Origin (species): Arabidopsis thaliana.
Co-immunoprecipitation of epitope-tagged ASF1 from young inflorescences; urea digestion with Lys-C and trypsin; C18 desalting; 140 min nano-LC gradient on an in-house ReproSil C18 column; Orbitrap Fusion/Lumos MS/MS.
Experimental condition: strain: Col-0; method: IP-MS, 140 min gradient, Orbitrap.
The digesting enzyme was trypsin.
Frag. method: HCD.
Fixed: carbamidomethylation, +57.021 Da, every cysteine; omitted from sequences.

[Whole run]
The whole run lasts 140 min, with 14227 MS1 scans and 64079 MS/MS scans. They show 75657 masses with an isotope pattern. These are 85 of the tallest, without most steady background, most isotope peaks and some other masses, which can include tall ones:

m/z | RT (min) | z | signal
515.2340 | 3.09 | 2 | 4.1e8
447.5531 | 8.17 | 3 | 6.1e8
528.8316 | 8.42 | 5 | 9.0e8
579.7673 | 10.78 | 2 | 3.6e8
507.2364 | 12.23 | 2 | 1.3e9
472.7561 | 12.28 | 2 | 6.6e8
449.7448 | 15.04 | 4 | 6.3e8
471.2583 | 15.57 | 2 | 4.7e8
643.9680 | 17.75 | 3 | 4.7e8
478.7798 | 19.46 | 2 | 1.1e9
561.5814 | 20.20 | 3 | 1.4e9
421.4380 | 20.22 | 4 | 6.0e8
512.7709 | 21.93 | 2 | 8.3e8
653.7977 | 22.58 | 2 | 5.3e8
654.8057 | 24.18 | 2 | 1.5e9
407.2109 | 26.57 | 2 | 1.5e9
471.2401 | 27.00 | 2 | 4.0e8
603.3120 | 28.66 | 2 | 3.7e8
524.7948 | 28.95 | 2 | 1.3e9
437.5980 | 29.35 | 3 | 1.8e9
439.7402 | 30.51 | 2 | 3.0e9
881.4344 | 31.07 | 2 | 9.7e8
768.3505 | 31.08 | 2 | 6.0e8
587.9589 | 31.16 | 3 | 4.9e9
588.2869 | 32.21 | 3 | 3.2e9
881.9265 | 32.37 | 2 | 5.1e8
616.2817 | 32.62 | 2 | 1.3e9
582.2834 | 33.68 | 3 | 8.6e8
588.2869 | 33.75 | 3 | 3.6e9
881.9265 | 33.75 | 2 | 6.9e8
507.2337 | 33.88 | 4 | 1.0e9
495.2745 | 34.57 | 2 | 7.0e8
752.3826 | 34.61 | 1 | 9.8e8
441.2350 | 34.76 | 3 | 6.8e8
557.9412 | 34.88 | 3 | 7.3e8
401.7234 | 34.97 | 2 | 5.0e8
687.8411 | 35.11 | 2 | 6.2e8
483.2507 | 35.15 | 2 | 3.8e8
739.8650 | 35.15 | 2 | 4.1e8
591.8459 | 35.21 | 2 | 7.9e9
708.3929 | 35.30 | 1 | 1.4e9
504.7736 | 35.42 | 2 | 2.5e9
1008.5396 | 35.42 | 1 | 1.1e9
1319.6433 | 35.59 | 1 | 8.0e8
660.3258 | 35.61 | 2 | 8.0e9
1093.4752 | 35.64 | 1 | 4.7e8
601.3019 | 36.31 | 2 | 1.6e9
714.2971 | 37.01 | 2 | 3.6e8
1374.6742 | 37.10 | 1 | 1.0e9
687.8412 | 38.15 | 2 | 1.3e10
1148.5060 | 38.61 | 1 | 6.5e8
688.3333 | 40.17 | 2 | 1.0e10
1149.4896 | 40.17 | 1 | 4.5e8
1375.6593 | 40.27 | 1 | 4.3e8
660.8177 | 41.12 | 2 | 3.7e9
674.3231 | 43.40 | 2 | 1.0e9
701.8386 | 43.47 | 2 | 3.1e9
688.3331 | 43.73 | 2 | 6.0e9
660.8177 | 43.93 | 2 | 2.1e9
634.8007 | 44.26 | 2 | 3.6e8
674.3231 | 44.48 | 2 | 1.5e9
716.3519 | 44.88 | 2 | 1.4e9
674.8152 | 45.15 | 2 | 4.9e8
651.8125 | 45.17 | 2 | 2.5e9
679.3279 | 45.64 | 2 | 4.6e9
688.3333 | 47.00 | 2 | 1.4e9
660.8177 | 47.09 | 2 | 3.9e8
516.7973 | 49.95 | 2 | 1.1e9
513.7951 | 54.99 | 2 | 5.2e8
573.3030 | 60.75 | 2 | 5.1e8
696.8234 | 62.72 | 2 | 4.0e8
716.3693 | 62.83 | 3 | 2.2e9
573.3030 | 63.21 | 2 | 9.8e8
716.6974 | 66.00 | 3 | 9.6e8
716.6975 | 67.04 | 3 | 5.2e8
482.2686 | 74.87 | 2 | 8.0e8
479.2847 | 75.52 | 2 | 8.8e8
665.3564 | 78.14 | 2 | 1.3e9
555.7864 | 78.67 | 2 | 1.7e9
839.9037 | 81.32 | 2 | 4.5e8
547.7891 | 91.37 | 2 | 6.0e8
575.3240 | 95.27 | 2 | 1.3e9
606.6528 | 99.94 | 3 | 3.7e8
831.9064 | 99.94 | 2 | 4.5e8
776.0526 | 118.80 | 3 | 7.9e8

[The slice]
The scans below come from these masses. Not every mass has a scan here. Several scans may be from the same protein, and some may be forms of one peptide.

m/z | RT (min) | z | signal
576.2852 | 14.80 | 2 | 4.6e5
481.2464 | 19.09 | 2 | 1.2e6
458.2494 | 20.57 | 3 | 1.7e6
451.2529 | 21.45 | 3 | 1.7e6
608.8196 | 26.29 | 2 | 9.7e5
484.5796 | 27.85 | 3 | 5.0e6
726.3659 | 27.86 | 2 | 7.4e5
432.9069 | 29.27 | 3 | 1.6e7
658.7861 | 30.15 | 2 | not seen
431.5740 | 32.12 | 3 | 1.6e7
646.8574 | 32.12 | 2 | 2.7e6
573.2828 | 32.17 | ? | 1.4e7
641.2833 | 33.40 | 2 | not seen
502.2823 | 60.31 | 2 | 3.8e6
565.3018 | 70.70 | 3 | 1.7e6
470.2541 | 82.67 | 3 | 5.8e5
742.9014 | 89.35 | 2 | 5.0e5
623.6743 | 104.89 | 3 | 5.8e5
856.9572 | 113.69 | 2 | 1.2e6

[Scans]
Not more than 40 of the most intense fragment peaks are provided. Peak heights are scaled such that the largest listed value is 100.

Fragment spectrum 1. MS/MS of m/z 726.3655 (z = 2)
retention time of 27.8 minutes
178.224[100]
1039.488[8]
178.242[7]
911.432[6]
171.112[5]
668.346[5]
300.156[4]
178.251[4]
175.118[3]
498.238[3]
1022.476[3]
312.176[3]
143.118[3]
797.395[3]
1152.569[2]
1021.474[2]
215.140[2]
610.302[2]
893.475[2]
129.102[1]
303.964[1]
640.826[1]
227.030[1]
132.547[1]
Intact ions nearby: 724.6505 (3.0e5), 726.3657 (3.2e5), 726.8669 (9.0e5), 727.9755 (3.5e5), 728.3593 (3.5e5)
Proposed peptide: VAEIQNEGLGEHR
Confidence in the match: 0.99
Source protein: hypothetical protein (At3g18790, A0A384KQ28)
Annotated peaks: a2+ 143.118 | b2+ 171.112 | y1+ 175.118 | b3+ 300.156 | y2+ 312.176 | y4+ 498.238 | y6+ 668.346 | y7+ 797.395 | y8+ 911.432 | y9-H2O+ 1021.474 | y9-NH3+ 1022.476 | y9+ 1039.488 | y10+ 1152.569

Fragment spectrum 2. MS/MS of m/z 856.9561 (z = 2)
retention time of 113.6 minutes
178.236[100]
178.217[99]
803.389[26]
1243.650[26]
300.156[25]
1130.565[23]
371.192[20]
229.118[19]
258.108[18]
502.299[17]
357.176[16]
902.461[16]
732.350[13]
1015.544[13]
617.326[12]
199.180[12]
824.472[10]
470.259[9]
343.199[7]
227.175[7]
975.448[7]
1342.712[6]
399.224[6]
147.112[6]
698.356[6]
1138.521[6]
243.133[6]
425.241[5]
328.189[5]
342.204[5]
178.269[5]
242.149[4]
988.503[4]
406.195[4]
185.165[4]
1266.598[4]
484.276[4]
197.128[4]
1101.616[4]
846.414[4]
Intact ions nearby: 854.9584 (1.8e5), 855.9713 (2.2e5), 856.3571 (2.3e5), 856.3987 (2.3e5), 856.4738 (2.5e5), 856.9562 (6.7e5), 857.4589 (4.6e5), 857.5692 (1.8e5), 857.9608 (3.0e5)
Proposed peptide: LDAAVLDLVADDGQGIK
Confidence in the match: 0.99
Source protein: Putative DEAD-box ATP-dependent RNA helicase 29 (RH29, O49289)
Annotated peaks: y1+ 147.112 | b2+ 229.118 | AAV internal 242.149 | DAA internal 258.108 | b3+ 300.156 | VLD internal 328.189 | LDL internal 342.204 | a4+ 343.199 | DAAV internal 357.176 | b4+ 371.192 | AVLD internal 399.224 | b5+ 470.259 | y5+ 502.299 | y6+ 617.326 | y7+ 732.350 | y8+ 803.389 | y9+ 902.461 | y10+ 1015.544 | y11+ 1130.565 | y12+ 1243.650 | y13+ 1342.712

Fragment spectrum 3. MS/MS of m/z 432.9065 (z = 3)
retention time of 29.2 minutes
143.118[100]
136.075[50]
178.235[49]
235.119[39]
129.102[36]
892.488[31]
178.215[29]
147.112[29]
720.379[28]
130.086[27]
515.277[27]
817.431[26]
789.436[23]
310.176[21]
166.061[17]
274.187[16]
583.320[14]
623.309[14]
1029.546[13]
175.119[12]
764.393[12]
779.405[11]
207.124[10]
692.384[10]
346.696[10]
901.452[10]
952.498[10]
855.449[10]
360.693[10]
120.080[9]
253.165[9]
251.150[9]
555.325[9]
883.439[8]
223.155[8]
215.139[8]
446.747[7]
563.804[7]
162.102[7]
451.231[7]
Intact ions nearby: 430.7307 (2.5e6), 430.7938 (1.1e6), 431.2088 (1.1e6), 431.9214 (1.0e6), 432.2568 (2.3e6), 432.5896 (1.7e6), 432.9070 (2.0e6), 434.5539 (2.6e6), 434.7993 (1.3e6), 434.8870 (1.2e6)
Proposed peptide: GIPHLRPSEYK
Confidence in the match: 0.99
Source protein: Large ribosomal subunit protein eL34z (RPL34A, Q42351)
Annotated peaks: y1-H2O+ 129.102 | y1-NH3+ 130.086 | Imm-Y 136.075 | a2+ 143.118 | y1+ 147.112 | PH-CO internal 207.124 | HL-CO internal 223.155 | PH internal 235.119 | HL internal 251.150 | y2+ 310.176 | y7++ 446.747 | y8++ 515.277 | y9++ 563.804 | y5+ 623.309 | y6+ 779.405 | y7+ 892.488 | y8+ 1029.546

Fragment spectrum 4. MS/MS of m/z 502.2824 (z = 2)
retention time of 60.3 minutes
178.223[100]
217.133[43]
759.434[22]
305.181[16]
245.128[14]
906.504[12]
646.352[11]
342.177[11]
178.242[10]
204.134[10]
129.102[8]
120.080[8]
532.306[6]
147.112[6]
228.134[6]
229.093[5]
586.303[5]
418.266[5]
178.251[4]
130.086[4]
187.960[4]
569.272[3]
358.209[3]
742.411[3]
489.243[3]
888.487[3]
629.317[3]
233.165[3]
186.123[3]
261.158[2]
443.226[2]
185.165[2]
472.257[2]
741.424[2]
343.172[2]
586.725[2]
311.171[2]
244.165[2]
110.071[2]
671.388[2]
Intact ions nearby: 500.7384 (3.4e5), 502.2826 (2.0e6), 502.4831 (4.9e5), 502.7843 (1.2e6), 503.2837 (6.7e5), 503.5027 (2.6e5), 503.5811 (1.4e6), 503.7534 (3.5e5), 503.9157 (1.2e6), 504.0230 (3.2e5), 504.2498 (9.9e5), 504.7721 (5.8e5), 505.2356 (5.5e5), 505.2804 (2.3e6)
Proposed peptide: PFLNNLTGK
Confidence in the match: 0.99
Source protein: Probable small nuclear ribonucleoprotein F (At4g30220, Q9SUM2)
Annotated peaks: Imm-F 120.080 | y1-H2O+ 129.102 | y1-NH3+ 130.086 | y1+ 147.112 | y2-H2O+ 186.123 | y2+ 204.134 | a2+ 217.133 | LN internal 228.134 | NN internal 229.093 | FL-CO internal 233.165 | b2+ 245.128 | FL internal 261.158 | y3+ 305.181 | LNN internal 342.177 | b3+ 358.209 | y4+ 418.266 | NNLT internal 443.226 | b4+ 472.257 | FLNN internal 489.243 | y5+ 532.306 | b5-NH3+ 569.272 | b5+ 586.303 | y6+ 646.352 | y7-H2O+ 741.424 | y7-NH3+ 742.411 | y7+ 759.434 | y8-H2O+ 888.487 | y8+ 906.504

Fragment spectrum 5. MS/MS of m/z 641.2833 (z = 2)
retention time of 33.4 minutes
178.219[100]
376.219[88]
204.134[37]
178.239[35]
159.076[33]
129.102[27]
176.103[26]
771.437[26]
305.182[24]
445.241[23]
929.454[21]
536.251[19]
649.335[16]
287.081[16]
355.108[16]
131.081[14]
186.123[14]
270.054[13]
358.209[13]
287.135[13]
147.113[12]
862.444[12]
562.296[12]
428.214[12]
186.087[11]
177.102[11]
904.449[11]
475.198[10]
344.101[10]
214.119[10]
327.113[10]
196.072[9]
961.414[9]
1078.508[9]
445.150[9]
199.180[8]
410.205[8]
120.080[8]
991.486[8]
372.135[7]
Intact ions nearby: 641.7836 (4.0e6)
Proposed peptide: no reliable match

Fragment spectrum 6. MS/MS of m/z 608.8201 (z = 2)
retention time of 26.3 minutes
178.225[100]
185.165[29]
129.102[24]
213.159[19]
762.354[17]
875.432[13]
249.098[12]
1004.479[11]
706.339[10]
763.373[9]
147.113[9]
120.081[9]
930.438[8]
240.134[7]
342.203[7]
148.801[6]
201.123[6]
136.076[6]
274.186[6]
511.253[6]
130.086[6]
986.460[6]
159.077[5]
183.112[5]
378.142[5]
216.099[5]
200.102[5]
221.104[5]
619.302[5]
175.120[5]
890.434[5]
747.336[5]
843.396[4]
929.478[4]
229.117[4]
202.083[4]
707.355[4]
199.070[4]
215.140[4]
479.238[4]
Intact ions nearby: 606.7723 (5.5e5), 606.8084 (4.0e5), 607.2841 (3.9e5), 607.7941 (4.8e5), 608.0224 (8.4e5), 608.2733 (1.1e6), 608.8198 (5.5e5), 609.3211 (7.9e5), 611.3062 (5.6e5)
Proposed peptide: IVELGGHNYSK
Confidence in the match: 0.99
Source protein: hypothetical protein (At3g18790, A0A384KQ28)
Annotated peaks: y1-H2O+ 129.102 | y1-NH3+ 130.086 | Imm-Y 136.076 | y1+ 147.113 | a2+ 185.165 | b2+ 213.159 | b3+ 342.203 | y4+ 511.253 | y7+ 762.354 | y8+ 875.432 | y9-H2O+ 986.460 | y9+ 1004.479

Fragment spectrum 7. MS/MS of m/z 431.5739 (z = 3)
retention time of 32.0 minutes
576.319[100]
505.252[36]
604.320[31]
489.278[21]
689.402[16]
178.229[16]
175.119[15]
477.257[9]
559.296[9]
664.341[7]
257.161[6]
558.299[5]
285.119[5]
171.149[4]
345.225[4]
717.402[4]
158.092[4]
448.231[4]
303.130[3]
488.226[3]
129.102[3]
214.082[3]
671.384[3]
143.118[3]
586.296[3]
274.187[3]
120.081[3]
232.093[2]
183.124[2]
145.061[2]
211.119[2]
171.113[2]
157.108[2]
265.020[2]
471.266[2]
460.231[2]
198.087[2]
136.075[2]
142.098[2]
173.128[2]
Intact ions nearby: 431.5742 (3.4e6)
Proposed peptide: RAYGGVLSGSAVR
Confidence in the match: 0.99
Source protein: Large ribosomal subunit protein eL34z (RPL34A, Q42351) (or a close relative)
Annotated peaks: Imm-Y 136.075 | AV-CO internal 143.118 | SG internal 145.061 | y1-H2O+ 157.108 | y1-NH3+ 158.092 | AV internal 171.113 | y1+ 175.119 | b2-NH3+ 211.119 | SGS-H2O internal 214.082 | SGS internal 232.093 | y2-NH3+ 257.161 | y2+ 274.187 | SGSA internal 303.130 | y3+ 345.225 | b4+ 448.231 | y5-H2O+ 471.266 | a5+ 477.257 | b5-NH3+ 488.226 | y5+ 489.278 | b5+ 505.252 | y6-H2O+ 558.299 | b6+ 604.320 | y7-H2O+ 671.384 | b7+ 717.402

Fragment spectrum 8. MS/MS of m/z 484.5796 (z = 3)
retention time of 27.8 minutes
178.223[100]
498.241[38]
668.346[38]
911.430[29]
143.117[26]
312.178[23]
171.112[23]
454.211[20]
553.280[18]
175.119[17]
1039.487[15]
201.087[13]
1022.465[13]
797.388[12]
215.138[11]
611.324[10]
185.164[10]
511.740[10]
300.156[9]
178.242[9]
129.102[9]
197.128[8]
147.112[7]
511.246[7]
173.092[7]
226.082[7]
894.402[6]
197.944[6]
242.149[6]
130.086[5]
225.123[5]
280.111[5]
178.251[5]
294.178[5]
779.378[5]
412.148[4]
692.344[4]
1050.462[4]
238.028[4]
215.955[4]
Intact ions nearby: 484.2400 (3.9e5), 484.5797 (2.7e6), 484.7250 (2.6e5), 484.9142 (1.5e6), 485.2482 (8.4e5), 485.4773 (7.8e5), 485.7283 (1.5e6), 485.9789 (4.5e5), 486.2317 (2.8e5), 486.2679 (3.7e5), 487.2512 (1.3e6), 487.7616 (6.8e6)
Same neutral mass as scan 1, in a different charge state and at about the same time. Recurring here: scan 1's b3+, y1+, y2+, y4+, y6+, y7+, y8+ and y9+.
Proposed peptide: VAEIQNEGLGEHR
Confidence in the match: 0.99
Source protein: hypothetical protein (At3g18790, A0A384KQ28)
Annotated peaks: a2+ 143.117 | b2+ 171.112 | AE-CO internal 173.092 | y1+ 175.119 | AE internal 201.087 | IQ internal 242.149 | b3+ 300.156 | y2+ 312.178 | y4+ 498.241 | y9-H2O++ 511.246 | y5+ 611.324 | y6+ 668.346 | y7-H2O+ 779.378 | y7+ 797.388 | y8-NH3+ 894.402 | y8+ 911.430 | y9-NH3+ 1022.465 | y9+ 1039.487

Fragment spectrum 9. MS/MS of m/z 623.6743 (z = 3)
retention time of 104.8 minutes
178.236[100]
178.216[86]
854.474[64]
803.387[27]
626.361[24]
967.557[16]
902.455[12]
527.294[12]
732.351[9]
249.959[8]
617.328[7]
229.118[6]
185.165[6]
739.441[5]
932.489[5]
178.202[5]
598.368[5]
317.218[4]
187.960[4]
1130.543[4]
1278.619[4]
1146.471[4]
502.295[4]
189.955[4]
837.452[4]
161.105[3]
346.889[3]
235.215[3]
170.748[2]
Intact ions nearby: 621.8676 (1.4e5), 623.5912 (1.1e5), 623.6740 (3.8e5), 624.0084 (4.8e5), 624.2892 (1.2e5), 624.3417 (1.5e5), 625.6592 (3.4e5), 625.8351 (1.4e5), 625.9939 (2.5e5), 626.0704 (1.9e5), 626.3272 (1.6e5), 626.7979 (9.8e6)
Compared with scan 2, this peptide measures about 156.10 Da heavier. The peaks in common include that scan's y5+, y6+, y7+, y8+ and y9+. Moved by the same mass: scan 2's b4+ to 527.294 (b5+ here), b5+ to 626.361 (b6+ here).
Proposed peptide: RLDAAVLDLVADDGQGIK
Confidence in the match: 0.99
Source protein: Putative DEAD-box ATP-dependent RNA helicase 29 (RH29, O49289)
Annotated peaks: LD internal 229.118 | y3+ 317.218 | y5+ 502.295 | b5+ 527.294 | a6+ 598.368 | y6+ 617.328 | b6+ 626.361 | y7+ 732.351 | b7+ 739.441 | y8+ 803.387 | b8-NH3+ 837.452 | b8+ 854.474 | y9+ 902.455 | b9+ 967.557

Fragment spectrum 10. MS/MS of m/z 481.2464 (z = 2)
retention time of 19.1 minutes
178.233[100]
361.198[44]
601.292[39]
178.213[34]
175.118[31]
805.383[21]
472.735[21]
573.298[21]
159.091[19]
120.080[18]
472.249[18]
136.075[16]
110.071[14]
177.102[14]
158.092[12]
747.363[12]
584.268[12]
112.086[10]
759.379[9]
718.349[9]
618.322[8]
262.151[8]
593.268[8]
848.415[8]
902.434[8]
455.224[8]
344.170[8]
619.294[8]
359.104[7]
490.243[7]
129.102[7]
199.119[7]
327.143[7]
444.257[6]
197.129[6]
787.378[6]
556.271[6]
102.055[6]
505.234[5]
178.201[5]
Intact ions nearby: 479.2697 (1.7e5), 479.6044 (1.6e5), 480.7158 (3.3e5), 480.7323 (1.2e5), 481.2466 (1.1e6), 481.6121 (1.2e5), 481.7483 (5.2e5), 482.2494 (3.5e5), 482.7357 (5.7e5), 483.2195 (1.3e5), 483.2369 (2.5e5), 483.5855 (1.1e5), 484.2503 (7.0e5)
Proposed peptide: RSVEEWR
Confidence in the match: 0.99
Source protein: hypothetical protein (At3g18790, A0A384KQ28)
Annotated peaks: Imm-E 102.055 | Imm-R-NH3 112.086 | y1-NH3+ 158.092 | Imm-W 159.091 | y1+ 175.118 | y2-NH3+ 344.170 | y2+ 361.198 | a4+ 444.257 | b4-NH3+ 455.224 | b4+ 472.249 | precursor-NH3++ 472.735 | y3+ 490.243 | a5+ 573.298 | b5-NH3+ 584.268 | b5+ 601.292 | y5+ 718.349 | a6+ 759.379 | b6+ 787.378 | y6+ 805.383

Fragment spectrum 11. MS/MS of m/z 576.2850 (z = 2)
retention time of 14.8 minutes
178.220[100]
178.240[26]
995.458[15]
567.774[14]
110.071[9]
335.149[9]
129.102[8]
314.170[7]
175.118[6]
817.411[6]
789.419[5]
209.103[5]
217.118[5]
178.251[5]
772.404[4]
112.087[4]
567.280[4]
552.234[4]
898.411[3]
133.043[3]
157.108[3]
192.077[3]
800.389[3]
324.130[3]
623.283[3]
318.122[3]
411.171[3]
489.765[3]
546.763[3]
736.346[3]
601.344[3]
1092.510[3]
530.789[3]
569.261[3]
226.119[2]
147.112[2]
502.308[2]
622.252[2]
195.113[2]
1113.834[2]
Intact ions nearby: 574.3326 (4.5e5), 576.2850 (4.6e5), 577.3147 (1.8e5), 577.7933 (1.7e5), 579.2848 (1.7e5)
Proposed peptide: RPYLASECR
Confidence in the match: 0.99
Source protein: hypothetical protein (At3g18790, A0A384KQ28)
Annotated peaks: Imm-R-NH3 112.087 | Imm-C(cam) 133.043 | y1-H2O+ 157.108 | y1+ 175.118 | y2-NH3+ 318.122 | y2+ 335.149 | precursor-H2O++ 567.280 | precursor-NH3++ 567.774 | b5+ 601.344 | y5+ 622.252 | a7+ 789.419 | b7-NH3+ 800.389 | b7+ 817.411 | y7+ 898.411 | y8+ 995.458

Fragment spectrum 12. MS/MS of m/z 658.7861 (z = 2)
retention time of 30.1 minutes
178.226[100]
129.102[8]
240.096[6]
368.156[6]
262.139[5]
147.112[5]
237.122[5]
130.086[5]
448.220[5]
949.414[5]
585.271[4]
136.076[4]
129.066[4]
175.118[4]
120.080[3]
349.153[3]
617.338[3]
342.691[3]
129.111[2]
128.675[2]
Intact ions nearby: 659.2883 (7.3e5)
Proposed peptide: (-17.03)-QQQSNYHWDK
Confidence in the match: 0.99
Source protein: Putative DEAD-box ATP-dependent RNA helicase 29 (RH29, O49289)
Annotated peaks: y1-H2O+ 129.102 | y1-NH3+ 130.086 | Imm-Y 136.076 | y1+ 147.112 | b2+ 240.096 | y2+ 262.139 | b3+ 368.156 | y3+ 448.220 | y4+ 585.271 | y7+ 949.414

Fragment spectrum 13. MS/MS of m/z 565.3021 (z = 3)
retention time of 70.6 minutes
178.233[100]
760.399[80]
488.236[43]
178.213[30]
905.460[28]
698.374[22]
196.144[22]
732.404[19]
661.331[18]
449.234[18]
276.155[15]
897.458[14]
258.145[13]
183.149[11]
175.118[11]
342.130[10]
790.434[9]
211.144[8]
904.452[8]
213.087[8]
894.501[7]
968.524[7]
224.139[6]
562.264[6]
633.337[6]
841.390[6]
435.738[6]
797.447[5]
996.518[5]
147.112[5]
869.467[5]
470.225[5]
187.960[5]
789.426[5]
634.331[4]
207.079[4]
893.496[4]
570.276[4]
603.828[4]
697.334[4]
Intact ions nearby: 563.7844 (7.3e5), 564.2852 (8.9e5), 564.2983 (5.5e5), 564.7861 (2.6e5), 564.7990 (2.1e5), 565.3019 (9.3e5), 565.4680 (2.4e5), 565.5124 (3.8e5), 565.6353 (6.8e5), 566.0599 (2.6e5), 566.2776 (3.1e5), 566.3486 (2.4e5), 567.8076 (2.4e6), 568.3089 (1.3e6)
Proposed peptide: EREFVVHVPLPDEK
Confidence in the match: 0.99
Source protein: hypothetical protein (At3g18790, A0A384KQ28)
Annotated peaks: y1+ 147.112 | PL-CO internal 183.149 | PL internal 211.144 | PD internal 213.087 | y2-H2O+ 258.145 | y2+ 276.155 | PDE internal 342.130 | b7++ 449.234 | y4-H2O+ 470.225 | y4+ 488.236 | b4+ 562.264 | b10++ 603.828 | a5+ 633.337 | b5+ 661.331 | y6+ 698.374 | a6+ 732.404 | b6+ 760.399 | y7+ 797.447 | a7+ 869.467 | b7+ 897.458 | b8+ 996.518

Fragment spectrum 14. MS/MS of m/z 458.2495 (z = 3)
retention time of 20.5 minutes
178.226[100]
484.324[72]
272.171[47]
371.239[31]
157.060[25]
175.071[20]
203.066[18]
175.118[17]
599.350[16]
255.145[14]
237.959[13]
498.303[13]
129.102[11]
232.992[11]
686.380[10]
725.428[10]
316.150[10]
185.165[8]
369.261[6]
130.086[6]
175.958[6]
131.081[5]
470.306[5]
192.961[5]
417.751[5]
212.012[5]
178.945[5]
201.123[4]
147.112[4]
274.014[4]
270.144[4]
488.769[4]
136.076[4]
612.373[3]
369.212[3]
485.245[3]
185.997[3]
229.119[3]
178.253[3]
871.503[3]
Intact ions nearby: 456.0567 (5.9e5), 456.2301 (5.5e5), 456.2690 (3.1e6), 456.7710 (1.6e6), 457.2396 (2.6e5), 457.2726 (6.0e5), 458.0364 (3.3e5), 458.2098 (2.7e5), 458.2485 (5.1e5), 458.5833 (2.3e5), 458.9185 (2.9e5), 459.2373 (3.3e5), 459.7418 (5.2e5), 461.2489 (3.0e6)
Against scan 6, this peptide measures about 156.10 Da heavier. Recurring here: that scan's y1+. Shifted by that mass: scan 6's b2+ to 369.261 (b3+ here), b3+ to 498.303 (b4+ here).
Proposed peptide: RIVELGGHNYSK
Confidence in the match: 0.90
Source protein: hypothetical protein (At3g18790, A0A384KQ28)
Annotated peaks: y1-H2O+ 129.102 | y1-NH3+ 130.086 | Imm-Y 136.076 | y1+ 147.112 | b3+ 369.261 | a4+ 470.306 | b9++ 488.769 | b4+ 498.303 | b7+ 725.428

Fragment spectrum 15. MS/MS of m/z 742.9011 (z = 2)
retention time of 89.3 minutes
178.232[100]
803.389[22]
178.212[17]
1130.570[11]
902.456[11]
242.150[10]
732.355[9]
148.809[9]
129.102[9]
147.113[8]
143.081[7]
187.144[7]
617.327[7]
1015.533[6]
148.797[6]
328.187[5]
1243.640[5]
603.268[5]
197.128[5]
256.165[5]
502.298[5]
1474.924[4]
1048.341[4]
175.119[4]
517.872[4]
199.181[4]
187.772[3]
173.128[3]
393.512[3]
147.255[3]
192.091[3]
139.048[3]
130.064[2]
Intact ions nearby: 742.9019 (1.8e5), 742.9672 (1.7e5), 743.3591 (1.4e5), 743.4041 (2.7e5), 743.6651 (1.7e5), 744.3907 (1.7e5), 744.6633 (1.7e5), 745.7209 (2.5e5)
Relative to scan 2, this peptide measures about 228.11 Da lighter. Recurring here: that scan's y5+, y6+, y7+, y8+, y9+, y10+, y11+ and y12+. Moved by the same mass: that scan's b4+ to 143.081 (b2+ here), b5+ to 242.150 (b3+ here).
Proposed peptide: AAVLDLVADDGQGIK
Confidence in the match: 0.99
Source protein: Putative DEAD-box ATP-dependent RNA helicase 29 (RH29, O49289)
Annotated peaks: y1-H2O+ 129.102 | b2+ 143.081 | y1+ 147.113 | b3+ 242.150 | VLD internal 328.187 | y5+ 502.298 | y6+ 617.327 | y7+ 732.355 | y8+ 803.389 | y9+ 902.456 | y10+ 1015.533 | y11+ 1130.570 | y12+ 1243.640

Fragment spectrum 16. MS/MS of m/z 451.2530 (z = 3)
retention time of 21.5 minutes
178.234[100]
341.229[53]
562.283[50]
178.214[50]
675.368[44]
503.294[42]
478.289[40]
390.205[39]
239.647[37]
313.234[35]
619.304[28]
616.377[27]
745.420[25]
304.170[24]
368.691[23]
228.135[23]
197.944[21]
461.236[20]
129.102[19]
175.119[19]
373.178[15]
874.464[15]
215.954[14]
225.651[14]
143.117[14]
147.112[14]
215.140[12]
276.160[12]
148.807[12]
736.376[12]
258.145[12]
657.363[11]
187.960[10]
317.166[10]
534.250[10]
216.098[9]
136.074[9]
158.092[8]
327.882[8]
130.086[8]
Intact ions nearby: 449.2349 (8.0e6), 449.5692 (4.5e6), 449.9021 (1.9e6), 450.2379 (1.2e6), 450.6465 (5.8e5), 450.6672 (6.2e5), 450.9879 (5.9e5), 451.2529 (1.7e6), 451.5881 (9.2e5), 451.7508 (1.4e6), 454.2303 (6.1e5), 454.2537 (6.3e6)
Proposed peptide: RAIHEEIINTR
Confidence in the match: 0.99
Source protein: Putative DEAD-box ATP-dependent RNA helicase 29 (RH29, O49289)
Annotated peaks: y1-NH3+ 158.092 | y1+ 175.119 | NT internal 216.098 | IN internal 228.135 | b4++ 239.647 | b5++ 304.170 | a3+ 313.234 | b3+ 341.229 | b6++ 368.691 | b4+ 478.289 | y4+ 503.294 | y5+ 616.377 | b6+ 736.376 | y6+ 745.420 | y7+ 874.464

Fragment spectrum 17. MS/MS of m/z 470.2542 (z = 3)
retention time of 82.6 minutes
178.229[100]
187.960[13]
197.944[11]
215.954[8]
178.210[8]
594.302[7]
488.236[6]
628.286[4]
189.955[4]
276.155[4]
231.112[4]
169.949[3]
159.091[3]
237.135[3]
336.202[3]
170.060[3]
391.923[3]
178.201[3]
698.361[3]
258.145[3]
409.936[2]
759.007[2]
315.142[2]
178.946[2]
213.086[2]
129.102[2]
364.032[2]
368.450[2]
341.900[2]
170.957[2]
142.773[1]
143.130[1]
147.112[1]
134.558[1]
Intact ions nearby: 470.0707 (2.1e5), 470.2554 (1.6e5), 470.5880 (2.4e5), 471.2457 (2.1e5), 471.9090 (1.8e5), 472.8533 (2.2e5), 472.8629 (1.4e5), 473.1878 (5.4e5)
Compared with scan 13, this peptide measures about 285.14 Da lighter. Shared peaks include that scan's y1+, y2+, y4+ and y6+.
Proposed peptide: EFVVHVPLPDEK
Confidence in the match: 0.90
Source protein: hypothetical protein (At3g18790, A0A384KQ28)
Annotated peaks: y1-H2O+ 129.102 | y1+ 147.112 | y2-H2O+ 258.145 | y2+ 276.155 | y4+ 488.236 | b5-H2O+ 594.302 | y6+ 698.361

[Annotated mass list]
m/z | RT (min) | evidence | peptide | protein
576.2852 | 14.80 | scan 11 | RPYLASECR | hypothetical protein (A0A384KQ28)
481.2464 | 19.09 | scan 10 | RSVEEWR | hypothetical protein (A0A384KQ28)
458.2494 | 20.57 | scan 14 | RIVELGGHNYSK | hypothetical protein (A0A384KQ28)
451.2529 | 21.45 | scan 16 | RAIHEEIINTR | RH29
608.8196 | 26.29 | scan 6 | IVELGGHNYSK | hypothetical protein (A0A384KQ28)
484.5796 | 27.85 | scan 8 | VAEIQNEGLGEHR | hypothetical protein (A0A384KQ28)
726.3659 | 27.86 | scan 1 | VAEIQNEGLGEHR | hypothetical protein (A0A384KQ28)
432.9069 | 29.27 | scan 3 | GIPHLRPSEYK | RPL34A
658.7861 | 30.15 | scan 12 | (-17.03)-QQQSNYHWDK | RH29
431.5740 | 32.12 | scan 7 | RAYGGVLSGSAVR | RPL34A (or a close relative)
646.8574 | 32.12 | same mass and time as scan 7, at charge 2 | RAYGGVLSGSAVR | RPL34A (or a close relative)
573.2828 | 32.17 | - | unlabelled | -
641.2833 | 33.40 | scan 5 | unlabelled | -
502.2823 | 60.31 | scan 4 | PFLNNLTGK | At4g30220
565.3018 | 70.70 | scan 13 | EREFVVHVPLPDEK | hypothetical protein (A0A384KQ28)
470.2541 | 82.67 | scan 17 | EFVVHVPLPDEK | hypothetical protein (A0A384KQ28)
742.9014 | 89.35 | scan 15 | AAVLDLVADDGQGIK | RH29
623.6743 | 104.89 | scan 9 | RLDAAVLDLVADDGQGIK | RH29
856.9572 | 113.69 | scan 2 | LDAAVLDLVADDGQGIK | RH29

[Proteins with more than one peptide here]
- Scans 1, 6, 8, 10, 11, 13, 14 and 17: 7 peptides of hypothetical protein (At3g18790, A0A384KQ28). These scans cover residues 30-38, 58-70, 91-102, 191-197 and 249-262 of its 300 residues.
- Scans 2, 9, 12, 15 and 16: 5 peptides of Putative DEAD-box ATP-dependent RNA helicase 29 (RH29, O49289). These scans cover residues 546-556 and 631-658 of its 845 residues.
- Scans 3 and 7: 2 peptides of Large ribosomal subunit protein eL34z (RPL34A, Q42351). These scans cover residues 53-63 and 76-88 of its 120 residues. 1 of the peptides could also come from a close relative.